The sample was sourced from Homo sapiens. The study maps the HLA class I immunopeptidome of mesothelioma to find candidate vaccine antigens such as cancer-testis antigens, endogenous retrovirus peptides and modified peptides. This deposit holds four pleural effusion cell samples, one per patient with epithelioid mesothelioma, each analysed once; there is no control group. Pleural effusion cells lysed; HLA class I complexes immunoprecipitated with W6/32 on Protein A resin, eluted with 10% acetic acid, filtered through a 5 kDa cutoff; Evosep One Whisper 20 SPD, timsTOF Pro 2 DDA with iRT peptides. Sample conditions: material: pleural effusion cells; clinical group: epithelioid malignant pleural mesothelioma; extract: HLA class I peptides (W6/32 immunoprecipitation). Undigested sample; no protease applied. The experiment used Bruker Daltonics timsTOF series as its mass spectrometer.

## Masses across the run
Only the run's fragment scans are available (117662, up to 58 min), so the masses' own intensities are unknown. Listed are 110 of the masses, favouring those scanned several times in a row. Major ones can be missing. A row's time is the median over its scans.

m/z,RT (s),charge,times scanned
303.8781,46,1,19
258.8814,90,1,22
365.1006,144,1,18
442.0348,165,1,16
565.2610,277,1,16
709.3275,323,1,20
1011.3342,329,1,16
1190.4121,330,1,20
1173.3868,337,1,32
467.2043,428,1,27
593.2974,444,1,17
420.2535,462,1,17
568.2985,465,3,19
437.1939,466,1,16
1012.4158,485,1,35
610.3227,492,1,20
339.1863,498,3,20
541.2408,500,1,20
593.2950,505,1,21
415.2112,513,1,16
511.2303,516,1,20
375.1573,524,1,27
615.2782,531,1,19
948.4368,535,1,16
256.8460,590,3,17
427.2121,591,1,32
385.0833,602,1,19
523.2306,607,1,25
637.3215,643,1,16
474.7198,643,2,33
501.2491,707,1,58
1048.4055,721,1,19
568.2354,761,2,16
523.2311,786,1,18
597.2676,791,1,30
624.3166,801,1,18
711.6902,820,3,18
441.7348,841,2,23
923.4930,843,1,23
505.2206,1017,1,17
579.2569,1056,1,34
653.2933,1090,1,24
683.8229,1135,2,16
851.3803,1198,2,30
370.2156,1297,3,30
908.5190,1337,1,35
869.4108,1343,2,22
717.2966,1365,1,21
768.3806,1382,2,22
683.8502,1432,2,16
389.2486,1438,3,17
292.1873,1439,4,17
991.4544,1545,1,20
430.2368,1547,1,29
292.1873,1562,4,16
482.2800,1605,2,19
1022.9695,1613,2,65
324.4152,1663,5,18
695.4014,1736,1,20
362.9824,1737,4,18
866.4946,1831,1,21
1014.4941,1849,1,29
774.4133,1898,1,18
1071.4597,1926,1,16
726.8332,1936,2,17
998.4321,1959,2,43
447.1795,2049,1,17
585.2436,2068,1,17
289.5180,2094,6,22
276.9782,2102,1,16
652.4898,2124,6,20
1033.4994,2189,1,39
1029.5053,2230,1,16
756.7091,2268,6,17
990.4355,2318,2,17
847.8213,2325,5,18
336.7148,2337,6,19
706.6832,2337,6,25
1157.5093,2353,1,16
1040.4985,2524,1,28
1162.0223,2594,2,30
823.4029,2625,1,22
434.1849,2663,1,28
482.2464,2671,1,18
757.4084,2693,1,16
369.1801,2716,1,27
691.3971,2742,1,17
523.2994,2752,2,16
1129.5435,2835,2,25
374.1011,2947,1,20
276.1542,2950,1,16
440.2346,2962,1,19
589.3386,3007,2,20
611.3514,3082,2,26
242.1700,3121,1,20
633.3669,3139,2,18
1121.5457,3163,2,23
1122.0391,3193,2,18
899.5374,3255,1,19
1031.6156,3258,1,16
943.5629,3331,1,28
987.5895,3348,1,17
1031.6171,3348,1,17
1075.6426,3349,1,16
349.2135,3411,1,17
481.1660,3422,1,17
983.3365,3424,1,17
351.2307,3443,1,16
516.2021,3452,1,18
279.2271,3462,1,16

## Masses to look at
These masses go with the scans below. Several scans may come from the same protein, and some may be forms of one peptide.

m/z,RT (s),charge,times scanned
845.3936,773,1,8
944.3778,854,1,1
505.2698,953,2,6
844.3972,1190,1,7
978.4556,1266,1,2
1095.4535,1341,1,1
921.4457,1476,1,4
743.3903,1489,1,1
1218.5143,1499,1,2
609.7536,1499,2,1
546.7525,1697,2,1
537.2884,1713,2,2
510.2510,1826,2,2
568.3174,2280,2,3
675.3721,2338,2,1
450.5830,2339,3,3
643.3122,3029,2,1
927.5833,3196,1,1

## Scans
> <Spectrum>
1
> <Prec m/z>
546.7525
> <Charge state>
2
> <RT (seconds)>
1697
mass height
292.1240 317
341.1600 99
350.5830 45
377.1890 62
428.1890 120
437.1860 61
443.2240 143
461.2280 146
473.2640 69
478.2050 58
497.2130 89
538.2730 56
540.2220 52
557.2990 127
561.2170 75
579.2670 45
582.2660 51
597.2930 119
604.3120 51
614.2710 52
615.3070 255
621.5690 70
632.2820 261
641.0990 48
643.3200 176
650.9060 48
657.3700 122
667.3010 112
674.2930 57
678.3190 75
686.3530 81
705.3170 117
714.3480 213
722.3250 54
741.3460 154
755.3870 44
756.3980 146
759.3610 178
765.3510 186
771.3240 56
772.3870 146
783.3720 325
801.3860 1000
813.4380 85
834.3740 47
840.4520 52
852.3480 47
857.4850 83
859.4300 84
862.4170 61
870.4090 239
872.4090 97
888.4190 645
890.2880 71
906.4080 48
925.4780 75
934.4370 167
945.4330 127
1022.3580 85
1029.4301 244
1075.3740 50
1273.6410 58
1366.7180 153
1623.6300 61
Assigned peaks:
292.12 y_2
341.16 int. PGW
428.19 int. SPGW
443.22 b_5-H2O
461.23 b_5
478.21 y_3
597.29 b_7-H2O
614.27 y_5-H2O
615.31 b_7
632.28 y_5
783.37 b_8-H2O
801.39 b_8
870.41 b_9-H2O
888.42 b_9
934.44 y_8
Peptide: GTKSSPGWSW
Chance of being right: 99%
Other contenders: -

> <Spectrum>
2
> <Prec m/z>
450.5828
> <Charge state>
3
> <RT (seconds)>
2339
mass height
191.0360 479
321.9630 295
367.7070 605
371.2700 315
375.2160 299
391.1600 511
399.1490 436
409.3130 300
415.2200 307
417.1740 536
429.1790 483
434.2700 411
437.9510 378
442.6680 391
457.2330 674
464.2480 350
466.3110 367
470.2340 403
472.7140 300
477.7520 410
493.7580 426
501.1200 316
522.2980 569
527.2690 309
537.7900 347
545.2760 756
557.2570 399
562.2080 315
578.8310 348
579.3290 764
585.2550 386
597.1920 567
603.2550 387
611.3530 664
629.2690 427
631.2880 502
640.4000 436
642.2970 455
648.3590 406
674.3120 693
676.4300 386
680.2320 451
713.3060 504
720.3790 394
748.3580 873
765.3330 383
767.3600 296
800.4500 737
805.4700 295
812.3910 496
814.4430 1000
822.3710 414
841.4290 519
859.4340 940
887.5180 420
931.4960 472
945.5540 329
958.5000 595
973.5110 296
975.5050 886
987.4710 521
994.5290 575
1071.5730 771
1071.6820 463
Assigned peaks:
417.17 int. TWE
527.27 b_4-H2O
545.28 b_4
611.35 y_10++
674.31 b_5
676.43 y_6
713.31 b_6-H2O
805.47 y_7
841.43 b_7-H2O
859.43 b_7
958.50 b_8
1071.57 b_9
Peptide: KTWEEGKVLIF
Chance of being right: 98%
Other contenders: -

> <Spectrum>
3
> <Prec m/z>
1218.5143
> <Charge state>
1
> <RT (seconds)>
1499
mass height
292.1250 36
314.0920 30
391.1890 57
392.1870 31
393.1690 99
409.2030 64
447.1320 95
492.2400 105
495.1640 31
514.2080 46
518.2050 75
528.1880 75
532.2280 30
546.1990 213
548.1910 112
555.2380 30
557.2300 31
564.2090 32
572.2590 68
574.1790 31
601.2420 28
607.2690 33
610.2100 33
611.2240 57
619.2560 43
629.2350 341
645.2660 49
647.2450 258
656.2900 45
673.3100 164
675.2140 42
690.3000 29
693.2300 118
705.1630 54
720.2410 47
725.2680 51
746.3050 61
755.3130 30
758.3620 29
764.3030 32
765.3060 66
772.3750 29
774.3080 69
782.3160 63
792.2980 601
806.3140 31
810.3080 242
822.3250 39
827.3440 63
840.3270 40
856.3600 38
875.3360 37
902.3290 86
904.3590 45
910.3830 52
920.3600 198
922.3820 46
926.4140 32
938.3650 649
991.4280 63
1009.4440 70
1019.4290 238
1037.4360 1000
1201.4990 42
Assigned peaks:
292.13 int. YQ
391.19 y_3-H2O
392.19 y_3-H2O M+1
393.17 int. TYQ
409.20 y_3
447.13 b_4
492.24 int. VTYQ
518.21 a_5
528.19 b_5-H2O
546.20 b_5
572.26 y_4
619.26 a_6
629.24 b_6-H2O
647.25 b_6
656.29 y_5-NH3
673.31 y_5
772.38 y_6
782.32 a_7
792.30 b_7-H2O
810.31 b_7
920.36 b_8-H2O
938.37 b_8
1009.44 a_9
1019.43 b_9-H2O
1037.44 b_9
Peptide: DTDDVTYQVY
Chance of being right: 99%
Other contenders: -

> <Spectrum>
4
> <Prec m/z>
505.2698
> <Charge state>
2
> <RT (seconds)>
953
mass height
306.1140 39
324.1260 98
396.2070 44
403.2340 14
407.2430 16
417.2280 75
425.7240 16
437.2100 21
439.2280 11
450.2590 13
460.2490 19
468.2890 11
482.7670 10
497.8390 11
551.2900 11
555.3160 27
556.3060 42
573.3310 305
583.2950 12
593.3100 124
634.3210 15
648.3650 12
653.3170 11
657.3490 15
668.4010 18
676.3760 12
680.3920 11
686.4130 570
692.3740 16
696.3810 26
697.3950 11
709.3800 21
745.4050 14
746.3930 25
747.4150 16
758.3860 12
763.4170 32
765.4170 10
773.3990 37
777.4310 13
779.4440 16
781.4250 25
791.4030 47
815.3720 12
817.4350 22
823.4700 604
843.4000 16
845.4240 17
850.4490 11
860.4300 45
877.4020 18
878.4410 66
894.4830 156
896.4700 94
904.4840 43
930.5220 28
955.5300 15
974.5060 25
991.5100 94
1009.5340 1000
Assigned peaks:
306.11 b_3-H2O
324.13 b_3
396.21 b_7++
403.23 y_7-H2O++
407.24 int. HLR
417.23 y_4
437.21 b_4
468.29 int. LRPT
555.32 y_5-H2O
556.31 y_5-NH3
573.33 y_5
593.31 b_5
668.40 y_6-H2O
686.41 y_6
763.42 a_7
773.40 b_7-H2O
791.40 b_7
823.47 y_7
850.45 a_8
860.43 b_8-H2O
878.44 b_8
1009.53 precursor
Peptide: DAHLRPTSL
Chance of being right: 99%
Other contenders: -

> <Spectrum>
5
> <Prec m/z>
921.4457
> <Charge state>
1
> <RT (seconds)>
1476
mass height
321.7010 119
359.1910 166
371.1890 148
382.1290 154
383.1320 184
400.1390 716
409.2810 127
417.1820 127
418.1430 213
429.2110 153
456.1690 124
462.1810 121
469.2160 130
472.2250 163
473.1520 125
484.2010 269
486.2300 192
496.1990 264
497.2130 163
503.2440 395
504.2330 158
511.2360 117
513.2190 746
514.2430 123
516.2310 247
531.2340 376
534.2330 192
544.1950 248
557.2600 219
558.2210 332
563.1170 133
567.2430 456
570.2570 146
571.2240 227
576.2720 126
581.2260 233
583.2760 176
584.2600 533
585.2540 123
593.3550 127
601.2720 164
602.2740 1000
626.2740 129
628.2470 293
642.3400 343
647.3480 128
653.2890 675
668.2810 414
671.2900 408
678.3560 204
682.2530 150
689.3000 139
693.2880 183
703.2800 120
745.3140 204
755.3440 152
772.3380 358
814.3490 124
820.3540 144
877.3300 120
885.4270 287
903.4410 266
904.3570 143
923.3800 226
Assigned peaks:
359.19 int. SSLA
400.14 b_4-H2O
503.24 a_5
513.22 b_5-H2O
531.23 b_5
584.26 b_6-H2O
585.25 b_6-H2O M+1
602.27 b_6
671.29 b_7-H2O
678.36 y_7
689.30 b_7
772.34 b_8-H2O
Peptide: NESSLASTL
Chance of being right: 99%
Other contenders: -

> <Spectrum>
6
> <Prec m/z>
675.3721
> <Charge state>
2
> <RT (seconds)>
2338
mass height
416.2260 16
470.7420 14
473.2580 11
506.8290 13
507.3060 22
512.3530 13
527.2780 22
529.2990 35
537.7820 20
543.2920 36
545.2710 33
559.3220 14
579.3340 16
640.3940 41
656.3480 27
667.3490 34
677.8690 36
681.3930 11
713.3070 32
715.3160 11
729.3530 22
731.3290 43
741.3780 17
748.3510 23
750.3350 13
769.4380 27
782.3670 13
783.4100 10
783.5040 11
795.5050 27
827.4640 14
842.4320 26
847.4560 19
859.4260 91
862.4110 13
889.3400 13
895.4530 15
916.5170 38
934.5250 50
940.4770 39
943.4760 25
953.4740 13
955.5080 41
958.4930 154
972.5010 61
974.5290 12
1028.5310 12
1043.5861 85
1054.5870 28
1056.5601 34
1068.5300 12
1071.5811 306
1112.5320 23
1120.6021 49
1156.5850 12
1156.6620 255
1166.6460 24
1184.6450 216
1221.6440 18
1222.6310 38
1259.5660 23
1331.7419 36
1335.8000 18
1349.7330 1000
The same neutral mass as scan 2, in a different charge state and at about the same time. The peaks in common include that scan's b_4, b_7, b_8 and b_9.
Assigned peaks:
416.23 b_3
470.74 b_8-H2O++
545.27 b_4
713.31 b_6-H2O
731.33 b_6
859.43 b_7
916.52 y_8-H2O
934.53 y_8
940.48 b_8-H2O
958.49 b_8
1043.59 a_9
1071.58 b_9
1120.60 y_9
1156.66 a_10
1166.65 b_10-H2O
1184.65 b_10
1221.64 y_10
1349.73 precursor
Peptide: KTWEEGKVLIF
Chance of being right: 99%
Other contenders: -

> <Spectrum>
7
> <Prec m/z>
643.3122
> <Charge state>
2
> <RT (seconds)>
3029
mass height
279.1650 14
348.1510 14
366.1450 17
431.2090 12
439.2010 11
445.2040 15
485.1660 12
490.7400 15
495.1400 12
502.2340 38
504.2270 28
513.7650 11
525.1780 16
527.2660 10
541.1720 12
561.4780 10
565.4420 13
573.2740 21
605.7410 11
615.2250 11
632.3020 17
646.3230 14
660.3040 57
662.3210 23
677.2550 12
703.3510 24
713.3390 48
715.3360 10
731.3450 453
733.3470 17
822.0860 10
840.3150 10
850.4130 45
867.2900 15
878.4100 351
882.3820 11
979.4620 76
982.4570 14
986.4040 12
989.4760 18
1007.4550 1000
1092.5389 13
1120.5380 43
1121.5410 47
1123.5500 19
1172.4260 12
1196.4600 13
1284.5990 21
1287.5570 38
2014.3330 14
Assigned peaks:
279.17 y_2
348.15 int. AFE
502.23 b_4
504.23 b_9++
573.27 b_5
632.30 a_6
660.30 b_6
703.35 a_7
713.34 y_6
731.35 b_7
850.41 a_8
878.41 b_8
979.46 a_9
1007.46 b_9
1092.54 a_10
1120.54 b_10
1121.54 b_10 M+1
Peptide: RVMDASAFEIF
Chance of being right: 99%
Other contenders: -

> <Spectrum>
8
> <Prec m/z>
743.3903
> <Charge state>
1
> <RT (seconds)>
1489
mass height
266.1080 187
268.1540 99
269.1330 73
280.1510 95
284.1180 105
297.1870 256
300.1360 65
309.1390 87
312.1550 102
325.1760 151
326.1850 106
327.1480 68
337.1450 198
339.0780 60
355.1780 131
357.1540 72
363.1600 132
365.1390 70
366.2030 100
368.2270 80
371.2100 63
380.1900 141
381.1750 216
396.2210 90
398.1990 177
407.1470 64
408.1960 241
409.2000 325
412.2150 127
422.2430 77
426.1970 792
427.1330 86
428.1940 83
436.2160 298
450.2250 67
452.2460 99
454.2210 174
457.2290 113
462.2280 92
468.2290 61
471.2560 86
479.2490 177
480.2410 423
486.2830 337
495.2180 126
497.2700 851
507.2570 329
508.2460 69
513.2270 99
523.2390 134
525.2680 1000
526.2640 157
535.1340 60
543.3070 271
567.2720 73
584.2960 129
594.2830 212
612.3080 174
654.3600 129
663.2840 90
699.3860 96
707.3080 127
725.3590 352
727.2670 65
Assigned peaks:
337.15 b_4-H2O
398.20 a_5
408.20 b_5-H2O
426.20 b_5
486.28 y_5
497.27 a_6
507.26 b_6-H2O
525.27 b_6
526.26 b_6 M+1
543.31 y_6
725.36 precursor-H2O
Peptide: EAGPAVLS
Chance of being right: 60%
Other contenders: AEGPAVSL 25%
More than one peptide fits the precursor and some of the fragments.

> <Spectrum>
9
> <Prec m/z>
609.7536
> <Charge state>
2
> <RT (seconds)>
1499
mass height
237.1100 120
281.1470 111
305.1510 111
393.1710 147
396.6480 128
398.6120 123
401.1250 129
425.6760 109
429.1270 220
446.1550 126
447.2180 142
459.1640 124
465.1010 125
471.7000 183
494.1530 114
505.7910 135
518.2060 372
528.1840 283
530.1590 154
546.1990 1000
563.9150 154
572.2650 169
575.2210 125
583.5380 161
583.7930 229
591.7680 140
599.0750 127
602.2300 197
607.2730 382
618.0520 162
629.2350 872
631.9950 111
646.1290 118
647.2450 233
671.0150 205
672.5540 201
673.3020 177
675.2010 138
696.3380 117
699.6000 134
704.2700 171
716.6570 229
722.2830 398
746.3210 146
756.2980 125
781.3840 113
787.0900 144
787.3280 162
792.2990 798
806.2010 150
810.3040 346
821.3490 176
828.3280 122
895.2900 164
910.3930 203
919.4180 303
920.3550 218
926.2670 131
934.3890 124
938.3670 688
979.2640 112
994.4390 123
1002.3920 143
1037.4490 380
Same neutral mass as scan 3, at another charge and at about the same time. The peaks in common include scan 3's b_5, b_6, b_7, b_8 and y_4.
Assigned peaks:
281.15 y_2
393.17 int. TYQ
429.13 b_4-H2O
518.21 a_5
528.18 b_5-H2O
546.20 b_5
572.27 y_4
629.24 b_6-H2O
647.25 b_6
792.30 b_7-H2O
810.30 b_7
920.36 b_8-H2O
938.37 b_8
Peptide: DTDDVTYQVY
Chance of being right: 99%
Other contenders: -

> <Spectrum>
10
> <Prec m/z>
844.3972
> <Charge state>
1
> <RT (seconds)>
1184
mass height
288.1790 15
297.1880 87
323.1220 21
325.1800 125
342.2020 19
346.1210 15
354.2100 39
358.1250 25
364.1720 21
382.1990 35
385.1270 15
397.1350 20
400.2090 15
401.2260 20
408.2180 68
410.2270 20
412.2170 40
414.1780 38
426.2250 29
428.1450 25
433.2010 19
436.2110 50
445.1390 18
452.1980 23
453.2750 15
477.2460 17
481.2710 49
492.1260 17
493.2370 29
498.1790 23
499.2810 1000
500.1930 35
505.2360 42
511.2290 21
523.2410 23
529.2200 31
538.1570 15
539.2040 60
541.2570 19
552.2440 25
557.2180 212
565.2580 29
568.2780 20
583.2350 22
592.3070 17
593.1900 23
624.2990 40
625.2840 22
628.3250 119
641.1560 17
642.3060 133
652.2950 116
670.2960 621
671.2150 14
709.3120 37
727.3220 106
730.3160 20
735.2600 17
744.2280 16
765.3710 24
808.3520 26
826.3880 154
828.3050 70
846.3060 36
Assigned peaks:
325.18 int. PGGI
346.12 b_3
382.20 int. PGGIG
499.28 y_6
500.19 b_5
529.22 a_6
539.20 b_6-H2O
557.22 b_6
628.33 y_7
642.31 a_7
652.30 b_7-H2O
670.30 b_7
709.31 b_8-H2O
727.32 b_8
826.39 precursor-H2O
Peptide: SEEPGGIGV
Chance of being right: 99%
Other contenders: -

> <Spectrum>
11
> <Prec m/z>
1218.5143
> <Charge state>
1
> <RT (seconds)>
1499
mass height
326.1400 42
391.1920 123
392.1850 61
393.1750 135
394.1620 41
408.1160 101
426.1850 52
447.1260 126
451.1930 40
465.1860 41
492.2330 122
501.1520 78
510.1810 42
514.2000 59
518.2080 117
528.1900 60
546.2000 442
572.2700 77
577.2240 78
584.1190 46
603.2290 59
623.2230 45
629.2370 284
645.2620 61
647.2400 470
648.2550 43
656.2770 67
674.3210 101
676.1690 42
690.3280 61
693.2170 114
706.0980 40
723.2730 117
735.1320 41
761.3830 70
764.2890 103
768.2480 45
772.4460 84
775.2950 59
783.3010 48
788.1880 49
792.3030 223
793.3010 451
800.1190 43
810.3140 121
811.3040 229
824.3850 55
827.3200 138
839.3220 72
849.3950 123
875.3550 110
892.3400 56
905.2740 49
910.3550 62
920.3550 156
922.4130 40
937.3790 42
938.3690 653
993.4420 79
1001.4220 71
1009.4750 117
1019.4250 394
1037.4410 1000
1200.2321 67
The same precursor as scan 3 and at about the same time. The peaks in common include that scan's b_4, b_5, b_6, b_7, b_8, b_9 and y_4.
Assigned peaks:
391.19 y_3-H2O
393.18 int. TYQ
447.13 b_4
518.21 a_5
528.19 b_5-H2O
546.20 b_5
572.27 y_4
629.24 b_6-H2O
647.24 b_6
656.28 y_5-NH3
792.30 b_7-H2O
810.31 b_7
920.36 b_8-H2O
938.37 b_8
1019.43 b_9-H2O
1037.44 b_9
Peptide: DTDDVTYQVY
Chance of being right: 99%
Other contenders: -

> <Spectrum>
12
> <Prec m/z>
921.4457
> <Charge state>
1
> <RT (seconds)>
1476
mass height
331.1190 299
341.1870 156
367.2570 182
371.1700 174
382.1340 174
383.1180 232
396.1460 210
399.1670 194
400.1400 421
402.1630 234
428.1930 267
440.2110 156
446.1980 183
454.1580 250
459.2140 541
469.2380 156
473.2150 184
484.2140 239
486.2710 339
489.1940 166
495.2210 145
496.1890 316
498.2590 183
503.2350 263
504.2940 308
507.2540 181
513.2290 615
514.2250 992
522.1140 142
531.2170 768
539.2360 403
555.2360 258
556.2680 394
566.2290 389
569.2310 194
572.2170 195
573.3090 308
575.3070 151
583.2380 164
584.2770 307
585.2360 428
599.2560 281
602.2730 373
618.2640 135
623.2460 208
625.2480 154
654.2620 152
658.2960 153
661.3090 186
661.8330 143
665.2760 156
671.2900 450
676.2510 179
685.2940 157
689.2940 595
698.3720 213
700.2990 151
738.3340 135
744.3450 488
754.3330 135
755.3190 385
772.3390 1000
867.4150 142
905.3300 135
Assigned peaks:
331.12 b_3
400.14 b_4-H2O
504.29 y_5
513.23 b_5-H2O
514.23 b_5-NH3
573.31 y_6-H2O
584.28 b_6-H2O
585.24 b_6-NH3
602.27 b_6
661.31 a_7
671.29 b_7-H2O
689.29 b_7
772.34 b_8-H2O
Peptide: NESSLASTL
Chance of being right: 99%
Other contenders: -

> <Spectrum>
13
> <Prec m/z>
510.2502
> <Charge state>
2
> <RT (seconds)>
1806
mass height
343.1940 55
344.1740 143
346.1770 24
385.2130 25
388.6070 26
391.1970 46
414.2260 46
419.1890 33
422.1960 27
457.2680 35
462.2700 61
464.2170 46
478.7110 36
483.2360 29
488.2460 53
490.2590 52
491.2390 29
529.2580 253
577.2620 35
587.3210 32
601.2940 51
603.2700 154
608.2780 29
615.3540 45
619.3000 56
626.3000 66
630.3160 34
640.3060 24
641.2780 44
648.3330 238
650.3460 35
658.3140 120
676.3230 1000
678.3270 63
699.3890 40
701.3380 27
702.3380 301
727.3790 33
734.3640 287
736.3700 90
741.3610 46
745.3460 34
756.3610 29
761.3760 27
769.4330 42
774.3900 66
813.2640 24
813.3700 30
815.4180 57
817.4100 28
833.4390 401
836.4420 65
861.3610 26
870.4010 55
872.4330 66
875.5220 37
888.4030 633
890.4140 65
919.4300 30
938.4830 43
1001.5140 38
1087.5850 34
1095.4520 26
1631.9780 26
Assigned peaks:
343.19 int. VKD
344.17 y_3
391.20 int. KDF
414.23 b_4
488.25 int. KDFP
490.26 int. VKDF
491.24 y_4
529.26 b_5
648.33 a_6
658.31 b_6-H2O
676.32 b_6
734.36 y_6
756.36 b_7-NH3
815.42 y_7-H2O
833.44 y_7
870.40 b_8-H2O
888.40 b_8
Peptide: GEVKDFPDL
Chance of being right: 99%
Other contenders: -

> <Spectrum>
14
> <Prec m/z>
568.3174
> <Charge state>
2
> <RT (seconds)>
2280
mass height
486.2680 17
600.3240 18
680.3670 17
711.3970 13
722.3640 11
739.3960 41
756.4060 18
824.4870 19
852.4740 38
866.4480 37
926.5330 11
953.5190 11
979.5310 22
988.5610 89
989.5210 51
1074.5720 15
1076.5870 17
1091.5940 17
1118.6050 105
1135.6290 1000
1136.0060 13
Assigned peaks:
600.32 b_5
680.37 y_6
739.40 b_6-NH3
852.47 b_7-NH3
866.45 y_7
953.52 b_8-NH3
979.53 y_8
1135.63 precursor
Peptide: RLWGSRLTF
Chance of being right: 90%
Other contenders: -

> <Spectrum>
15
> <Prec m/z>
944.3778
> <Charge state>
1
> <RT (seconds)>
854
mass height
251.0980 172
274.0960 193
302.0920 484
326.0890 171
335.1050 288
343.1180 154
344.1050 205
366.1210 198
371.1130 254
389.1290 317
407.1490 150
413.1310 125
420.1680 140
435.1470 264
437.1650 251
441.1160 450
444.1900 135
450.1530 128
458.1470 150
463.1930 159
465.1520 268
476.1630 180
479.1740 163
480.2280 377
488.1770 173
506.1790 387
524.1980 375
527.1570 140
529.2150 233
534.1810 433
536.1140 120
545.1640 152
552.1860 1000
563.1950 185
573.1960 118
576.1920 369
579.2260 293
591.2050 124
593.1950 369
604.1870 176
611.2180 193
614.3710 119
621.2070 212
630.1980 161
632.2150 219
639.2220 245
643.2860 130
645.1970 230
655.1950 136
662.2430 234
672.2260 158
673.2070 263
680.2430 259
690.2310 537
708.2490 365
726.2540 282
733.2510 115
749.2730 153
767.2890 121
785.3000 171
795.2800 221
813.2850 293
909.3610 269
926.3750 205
Assigned peaks:
274.10 a_3
302.09 b_3
366.12 int. DYS
437.17 a_4
465.15 b_4
480.23 y_5
524.20 a_5
534.18 b_5-H2O
552.19 b_5
611.22 a_6
621.21 b_6-H2O
639.22 b_6
643.29 y_6
708.25 b_7-H2O
726.25 b_7
795.28 b_8-H2O
813.29 b_8
926.38 precursor-H2O
Peptide: GEDYSSSSL
Chance of being right: 99%
Other contenders: -

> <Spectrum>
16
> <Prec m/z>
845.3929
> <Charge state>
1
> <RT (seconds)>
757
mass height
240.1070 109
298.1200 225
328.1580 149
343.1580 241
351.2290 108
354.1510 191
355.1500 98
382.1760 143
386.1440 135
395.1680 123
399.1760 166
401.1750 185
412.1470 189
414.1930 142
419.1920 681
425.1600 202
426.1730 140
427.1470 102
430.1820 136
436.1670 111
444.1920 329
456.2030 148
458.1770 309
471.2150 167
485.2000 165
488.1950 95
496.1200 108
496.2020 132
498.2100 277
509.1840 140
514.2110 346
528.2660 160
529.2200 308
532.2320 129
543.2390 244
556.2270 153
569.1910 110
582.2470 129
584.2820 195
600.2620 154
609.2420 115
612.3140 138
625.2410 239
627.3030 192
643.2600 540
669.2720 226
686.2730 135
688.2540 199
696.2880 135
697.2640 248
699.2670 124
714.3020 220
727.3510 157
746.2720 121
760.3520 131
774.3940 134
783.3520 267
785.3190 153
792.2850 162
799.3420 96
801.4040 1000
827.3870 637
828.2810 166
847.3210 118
Assigned peaks:
343.16 b_4
543.24 b_6
582.25 b_7-H2O
600.26 b_7
627.30 y_7-H2O
696.29 b_8-H2O
697.26 b_8-NH3
714.30 b_8
827.39 precursor-H2O
Peptide: AEAAEAGNL
Chance of being right: 75%
Other contenders: EVNAEGNL 15%
More than one peptide fits the precursor and some of the fragments.

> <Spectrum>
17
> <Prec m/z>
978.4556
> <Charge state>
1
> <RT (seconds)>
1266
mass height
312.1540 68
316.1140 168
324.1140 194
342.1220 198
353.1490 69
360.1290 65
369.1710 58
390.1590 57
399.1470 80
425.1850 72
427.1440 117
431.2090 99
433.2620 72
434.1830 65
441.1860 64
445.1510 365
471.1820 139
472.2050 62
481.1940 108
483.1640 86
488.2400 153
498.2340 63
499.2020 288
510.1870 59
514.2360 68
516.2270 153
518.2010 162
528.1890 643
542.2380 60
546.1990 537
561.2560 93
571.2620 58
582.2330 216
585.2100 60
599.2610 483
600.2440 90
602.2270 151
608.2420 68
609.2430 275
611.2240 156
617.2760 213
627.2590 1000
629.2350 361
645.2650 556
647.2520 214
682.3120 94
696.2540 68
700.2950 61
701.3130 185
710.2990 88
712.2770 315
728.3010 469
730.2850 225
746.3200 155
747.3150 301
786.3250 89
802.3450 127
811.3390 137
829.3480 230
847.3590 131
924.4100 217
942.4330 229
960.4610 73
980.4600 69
Assigned peaks:
316.11 b_3
427.14 b_4-H2O
431.21 int. ETVT
433.26 y_4
445.15 b_4
518.20 a_5
528.19 b_5-H2O
546.20 b_5
617.28 a_6
627.26 b_6-H2O
645.27 b_6
728.30 b_7-H2O
746.32 b_7
829.35 b_8-H2O
847.36 b_8
Peptide: GEEETVTTL
Chance of being right: 99%
Other contenders: -

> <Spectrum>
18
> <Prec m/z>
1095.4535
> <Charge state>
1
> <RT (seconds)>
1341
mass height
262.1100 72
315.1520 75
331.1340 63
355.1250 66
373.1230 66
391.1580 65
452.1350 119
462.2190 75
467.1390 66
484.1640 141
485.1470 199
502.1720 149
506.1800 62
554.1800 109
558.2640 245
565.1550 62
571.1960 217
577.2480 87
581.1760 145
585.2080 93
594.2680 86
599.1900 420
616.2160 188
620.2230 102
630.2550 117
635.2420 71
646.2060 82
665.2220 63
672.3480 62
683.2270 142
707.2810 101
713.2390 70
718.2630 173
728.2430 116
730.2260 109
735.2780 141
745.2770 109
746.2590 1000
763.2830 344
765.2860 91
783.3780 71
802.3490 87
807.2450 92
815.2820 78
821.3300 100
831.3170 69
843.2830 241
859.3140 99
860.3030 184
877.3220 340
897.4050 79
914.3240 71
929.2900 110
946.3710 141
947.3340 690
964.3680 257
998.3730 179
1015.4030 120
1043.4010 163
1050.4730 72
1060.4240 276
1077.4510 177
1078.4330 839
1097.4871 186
Assigned peaks:
373.12 b_3
391.16 int. ENF
462.22 y_4-H2O
484.16 b_4-H2O
485.15 b_4-NH3
502.17 b_4
506.18 int. DENF
577.25 y_5-NH3
594.27 y_5
599.19 b_5-NH3
616.22 b_5
735.28 a_6
745.28 b_6-H2O
746.26 b_6-NH3
763.28 b_6
821.33 y_7-NH3
859.31 b_7-H2O
860.30 b_7-NH3
877.32 b_7
947.33 b_8-NH3
964.37 b_8
1077.45 precursor-H2O
1078.43 precursor-NH3
Peptide: QEDENFNSL
Chance of being right: 99%
Other contenders: -

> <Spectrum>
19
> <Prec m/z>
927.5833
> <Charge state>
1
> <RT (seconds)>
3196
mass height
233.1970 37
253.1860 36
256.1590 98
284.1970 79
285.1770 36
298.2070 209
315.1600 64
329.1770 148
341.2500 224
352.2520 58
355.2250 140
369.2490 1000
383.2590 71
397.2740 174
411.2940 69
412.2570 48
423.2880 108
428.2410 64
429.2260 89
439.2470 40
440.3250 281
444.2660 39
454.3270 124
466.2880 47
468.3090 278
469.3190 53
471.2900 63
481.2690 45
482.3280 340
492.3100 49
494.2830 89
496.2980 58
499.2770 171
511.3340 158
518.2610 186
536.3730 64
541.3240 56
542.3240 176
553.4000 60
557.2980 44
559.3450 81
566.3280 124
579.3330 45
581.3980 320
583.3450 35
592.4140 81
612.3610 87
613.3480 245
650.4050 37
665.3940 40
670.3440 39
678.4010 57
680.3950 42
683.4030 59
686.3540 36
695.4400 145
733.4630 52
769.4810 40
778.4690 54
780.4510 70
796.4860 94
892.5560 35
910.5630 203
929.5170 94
Assigned peaks:
256.16 int. AIA
284.20 int. AIV
298.21 b_3
315.16 int. VNT
329.18 y_3-H2O
341.25 a_4
369.25 b_4
397.27 int. IAIV
428.24 y_4-H2O
429.23 y_4-NH3
482.33 b_5
541.32 y_5-H2O
542.32 y_5-NH3
553.40 a_6
559.35 y_5
581.40 b_6
612.36 y_6-H2O
613.35 y_6-NH3
678.40 b_7-NH3
695.44 b_7
778.47 b_8-H2O
796.49 b_8
910.56 precursor-NH3
Peptide: LAIAIVNTL
Chance of being right: 99%
Other contenders: -

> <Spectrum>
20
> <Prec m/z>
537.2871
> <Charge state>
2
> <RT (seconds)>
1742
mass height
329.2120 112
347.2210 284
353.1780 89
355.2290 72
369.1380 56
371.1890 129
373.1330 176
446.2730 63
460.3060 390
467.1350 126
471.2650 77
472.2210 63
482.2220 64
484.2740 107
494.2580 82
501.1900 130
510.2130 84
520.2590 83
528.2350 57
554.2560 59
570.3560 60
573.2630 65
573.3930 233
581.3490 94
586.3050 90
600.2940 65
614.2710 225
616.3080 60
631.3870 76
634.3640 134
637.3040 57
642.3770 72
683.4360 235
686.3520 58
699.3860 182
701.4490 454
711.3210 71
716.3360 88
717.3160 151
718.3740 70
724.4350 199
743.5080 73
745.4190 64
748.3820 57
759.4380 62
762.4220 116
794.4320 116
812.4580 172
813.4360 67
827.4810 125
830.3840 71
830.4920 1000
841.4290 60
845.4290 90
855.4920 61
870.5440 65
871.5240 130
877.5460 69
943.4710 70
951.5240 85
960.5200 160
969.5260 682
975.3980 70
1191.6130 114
Assigned peaks:
329.21 y_3-H2O
347.22 y_3
353.18 int. EQL-H2O
355.23 int. QLI
371.19 int. EQL
373.13 b_3
460.31 y_4
471.27 y_8-H2O++
484.27 int. EQLI
501.19 b_4
573.39 y_5
614.27 b_5
683.44 y_6-H2O
701.45 y_6
830.49 y_7
Peptide: NEEQLISKL
Chance of being right: 99%
Other contenders: -

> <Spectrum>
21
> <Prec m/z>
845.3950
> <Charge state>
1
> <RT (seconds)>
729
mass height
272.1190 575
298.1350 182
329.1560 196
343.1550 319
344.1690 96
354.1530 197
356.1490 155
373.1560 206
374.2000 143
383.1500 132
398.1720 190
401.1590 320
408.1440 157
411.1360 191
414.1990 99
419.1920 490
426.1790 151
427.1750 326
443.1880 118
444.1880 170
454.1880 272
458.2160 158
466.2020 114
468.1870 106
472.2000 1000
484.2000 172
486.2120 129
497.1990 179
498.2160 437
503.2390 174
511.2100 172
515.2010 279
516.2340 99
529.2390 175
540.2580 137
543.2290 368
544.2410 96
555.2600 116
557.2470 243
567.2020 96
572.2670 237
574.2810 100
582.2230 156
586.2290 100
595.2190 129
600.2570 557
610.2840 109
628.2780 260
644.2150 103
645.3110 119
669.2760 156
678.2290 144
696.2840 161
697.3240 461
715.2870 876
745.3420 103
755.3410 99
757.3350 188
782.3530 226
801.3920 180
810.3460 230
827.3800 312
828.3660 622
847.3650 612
Assigned peaks:
272.12 b_3
343.16 b_4
374.20 y_4
401.16 int. EAAE
454.19 b_5-H2O
472.20 b_5
486.21 y_5-NH3
503.24 y_5
543.23 b_6
544.24 b_6 M+1
557.25 y_6-NH3
572.27 a_7
574.28 y_6
600.26 b_7
628.28 y_7-NH3
645.31 y_7
696.28 b_8-H2O
757.34 y_8-NH3
827.38 precursor-H2O
828.37 precursor-NH3
Peptide: AEAAEAGNL
Chance of being right: 98%
Other contenders: -

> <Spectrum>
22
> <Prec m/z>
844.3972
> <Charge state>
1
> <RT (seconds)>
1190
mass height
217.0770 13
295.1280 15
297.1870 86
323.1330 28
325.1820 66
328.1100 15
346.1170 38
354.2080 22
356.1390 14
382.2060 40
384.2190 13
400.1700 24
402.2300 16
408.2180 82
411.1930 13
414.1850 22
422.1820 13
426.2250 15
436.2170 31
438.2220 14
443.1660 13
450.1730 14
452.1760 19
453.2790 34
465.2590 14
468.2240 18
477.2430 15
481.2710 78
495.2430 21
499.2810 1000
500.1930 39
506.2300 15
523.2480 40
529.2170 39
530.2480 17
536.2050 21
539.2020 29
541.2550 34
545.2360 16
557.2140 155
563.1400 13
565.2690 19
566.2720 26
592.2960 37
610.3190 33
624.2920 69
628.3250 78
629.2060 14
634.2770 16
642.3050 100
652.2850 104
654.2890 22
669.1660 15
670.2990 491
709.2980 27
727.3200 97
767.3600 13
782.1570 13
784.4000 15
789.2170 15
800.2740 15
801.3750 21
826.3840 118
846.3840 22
The same precursor as scan 10 and at about the same time. The peaks in common include scan 10's b_3, b_5, b_6, b_7, b_8, y_6 and y_7.
Assigned peaks:
217.08 b_2
325.18 int. PGGI
346.12 b_3
356.14 int. EEP
382.21 int. PGGIG
402.23 y_5
443.17 b_4
499.28 y_6
500.19 b_5
529.22 a_6
539.20 b_6-H2O
557.21 b_6
610.32 y_7-H2O
628.33 y_7
642.31 a_7
652.29 b_7-H2O
670.30 b_7
709.30 b_8-H2O
727.32 b_8
826.38 precursor-H2O
Peptide: SEEPGGIGV
Chance of being right: 99%
Other contenders: -

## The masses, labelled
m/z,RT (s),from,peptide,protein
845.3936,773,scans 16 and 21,AEAAEAGNL,TNKS1BP1
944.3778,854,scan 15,GEDYSSSSL,TNKS1BP1
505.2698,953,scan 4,DAHLRPTSL,TNKS1BP1
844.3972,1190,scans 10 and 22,SEEPGGIGV,TNKS1BP1
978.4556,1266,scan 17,GEEETVTTL,ERBIN
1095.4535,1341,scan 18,QEDENFNSL,ERBIN
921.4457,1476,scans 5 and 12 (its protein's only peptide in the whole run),NESSLASTL,VMA21 (rests on one peptide)
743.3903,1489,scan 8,EAGPAVLS (uncertain),-
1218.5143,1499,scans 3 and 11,DTDDVTYQVY,ASPH
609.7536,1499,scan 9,DTDDVTYQVY,ASPH
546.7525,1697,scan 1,GTKSSPGWSW,GGA2
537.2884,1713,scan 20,NEEQLISKL,ZSWIM6
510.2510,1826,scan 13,GEVKDFPDL,GGA2
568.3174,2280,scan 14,RLWGSRLTF,TNKS1BP1
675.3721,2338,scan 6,KTWEEGKVLIF,ASPH
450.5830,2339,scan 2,KTWEEGKVLIF,ASPH
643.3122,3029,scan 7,RVMDASAFEIF,UBXN11
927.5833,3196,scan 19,LAIAIVNTL,ZSWIM6

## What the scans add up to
- Scans 1 and 13: 2 peptides of ADP-ribosylation factor-binding protein GGA2 (GGA2, Q9UJY4). These scans cover residues 446-455 and 599-607 of its 613 residues.
- Scans 2, 3, 6, 9 and 11: 2 peptides of Aspartyl/asparaginyl beta-hydroxylase (ASPH, Q12797). These scans cover residues 251-260 and 709-719 of its 758 residues.
- Scans 4, 10, 14, 15, 21 and 22: 5 peptides of 182 kDa tankyrase-1-binding protein (TNKS1BP1, Q9C0C2). These scans cover residues 181-189, 415-423, 507-515, 1214-1222 and 1411-1419 of its 1729 residues. Scan 16 may belong here too.
- Scans 17 and 18: 2 peptides of Erbin (ERBIN, Q96RT1). These scans cover residues 19-27 and 697-705 of its 1412 residues.
- Scans 19 and 20: 2 peptides of Zinc finger SWIM domain-containing protein 6 (ZSWIM6, Q9HCJ5). These scans cover residues 588-596 and 718-726 of its 1215 residues.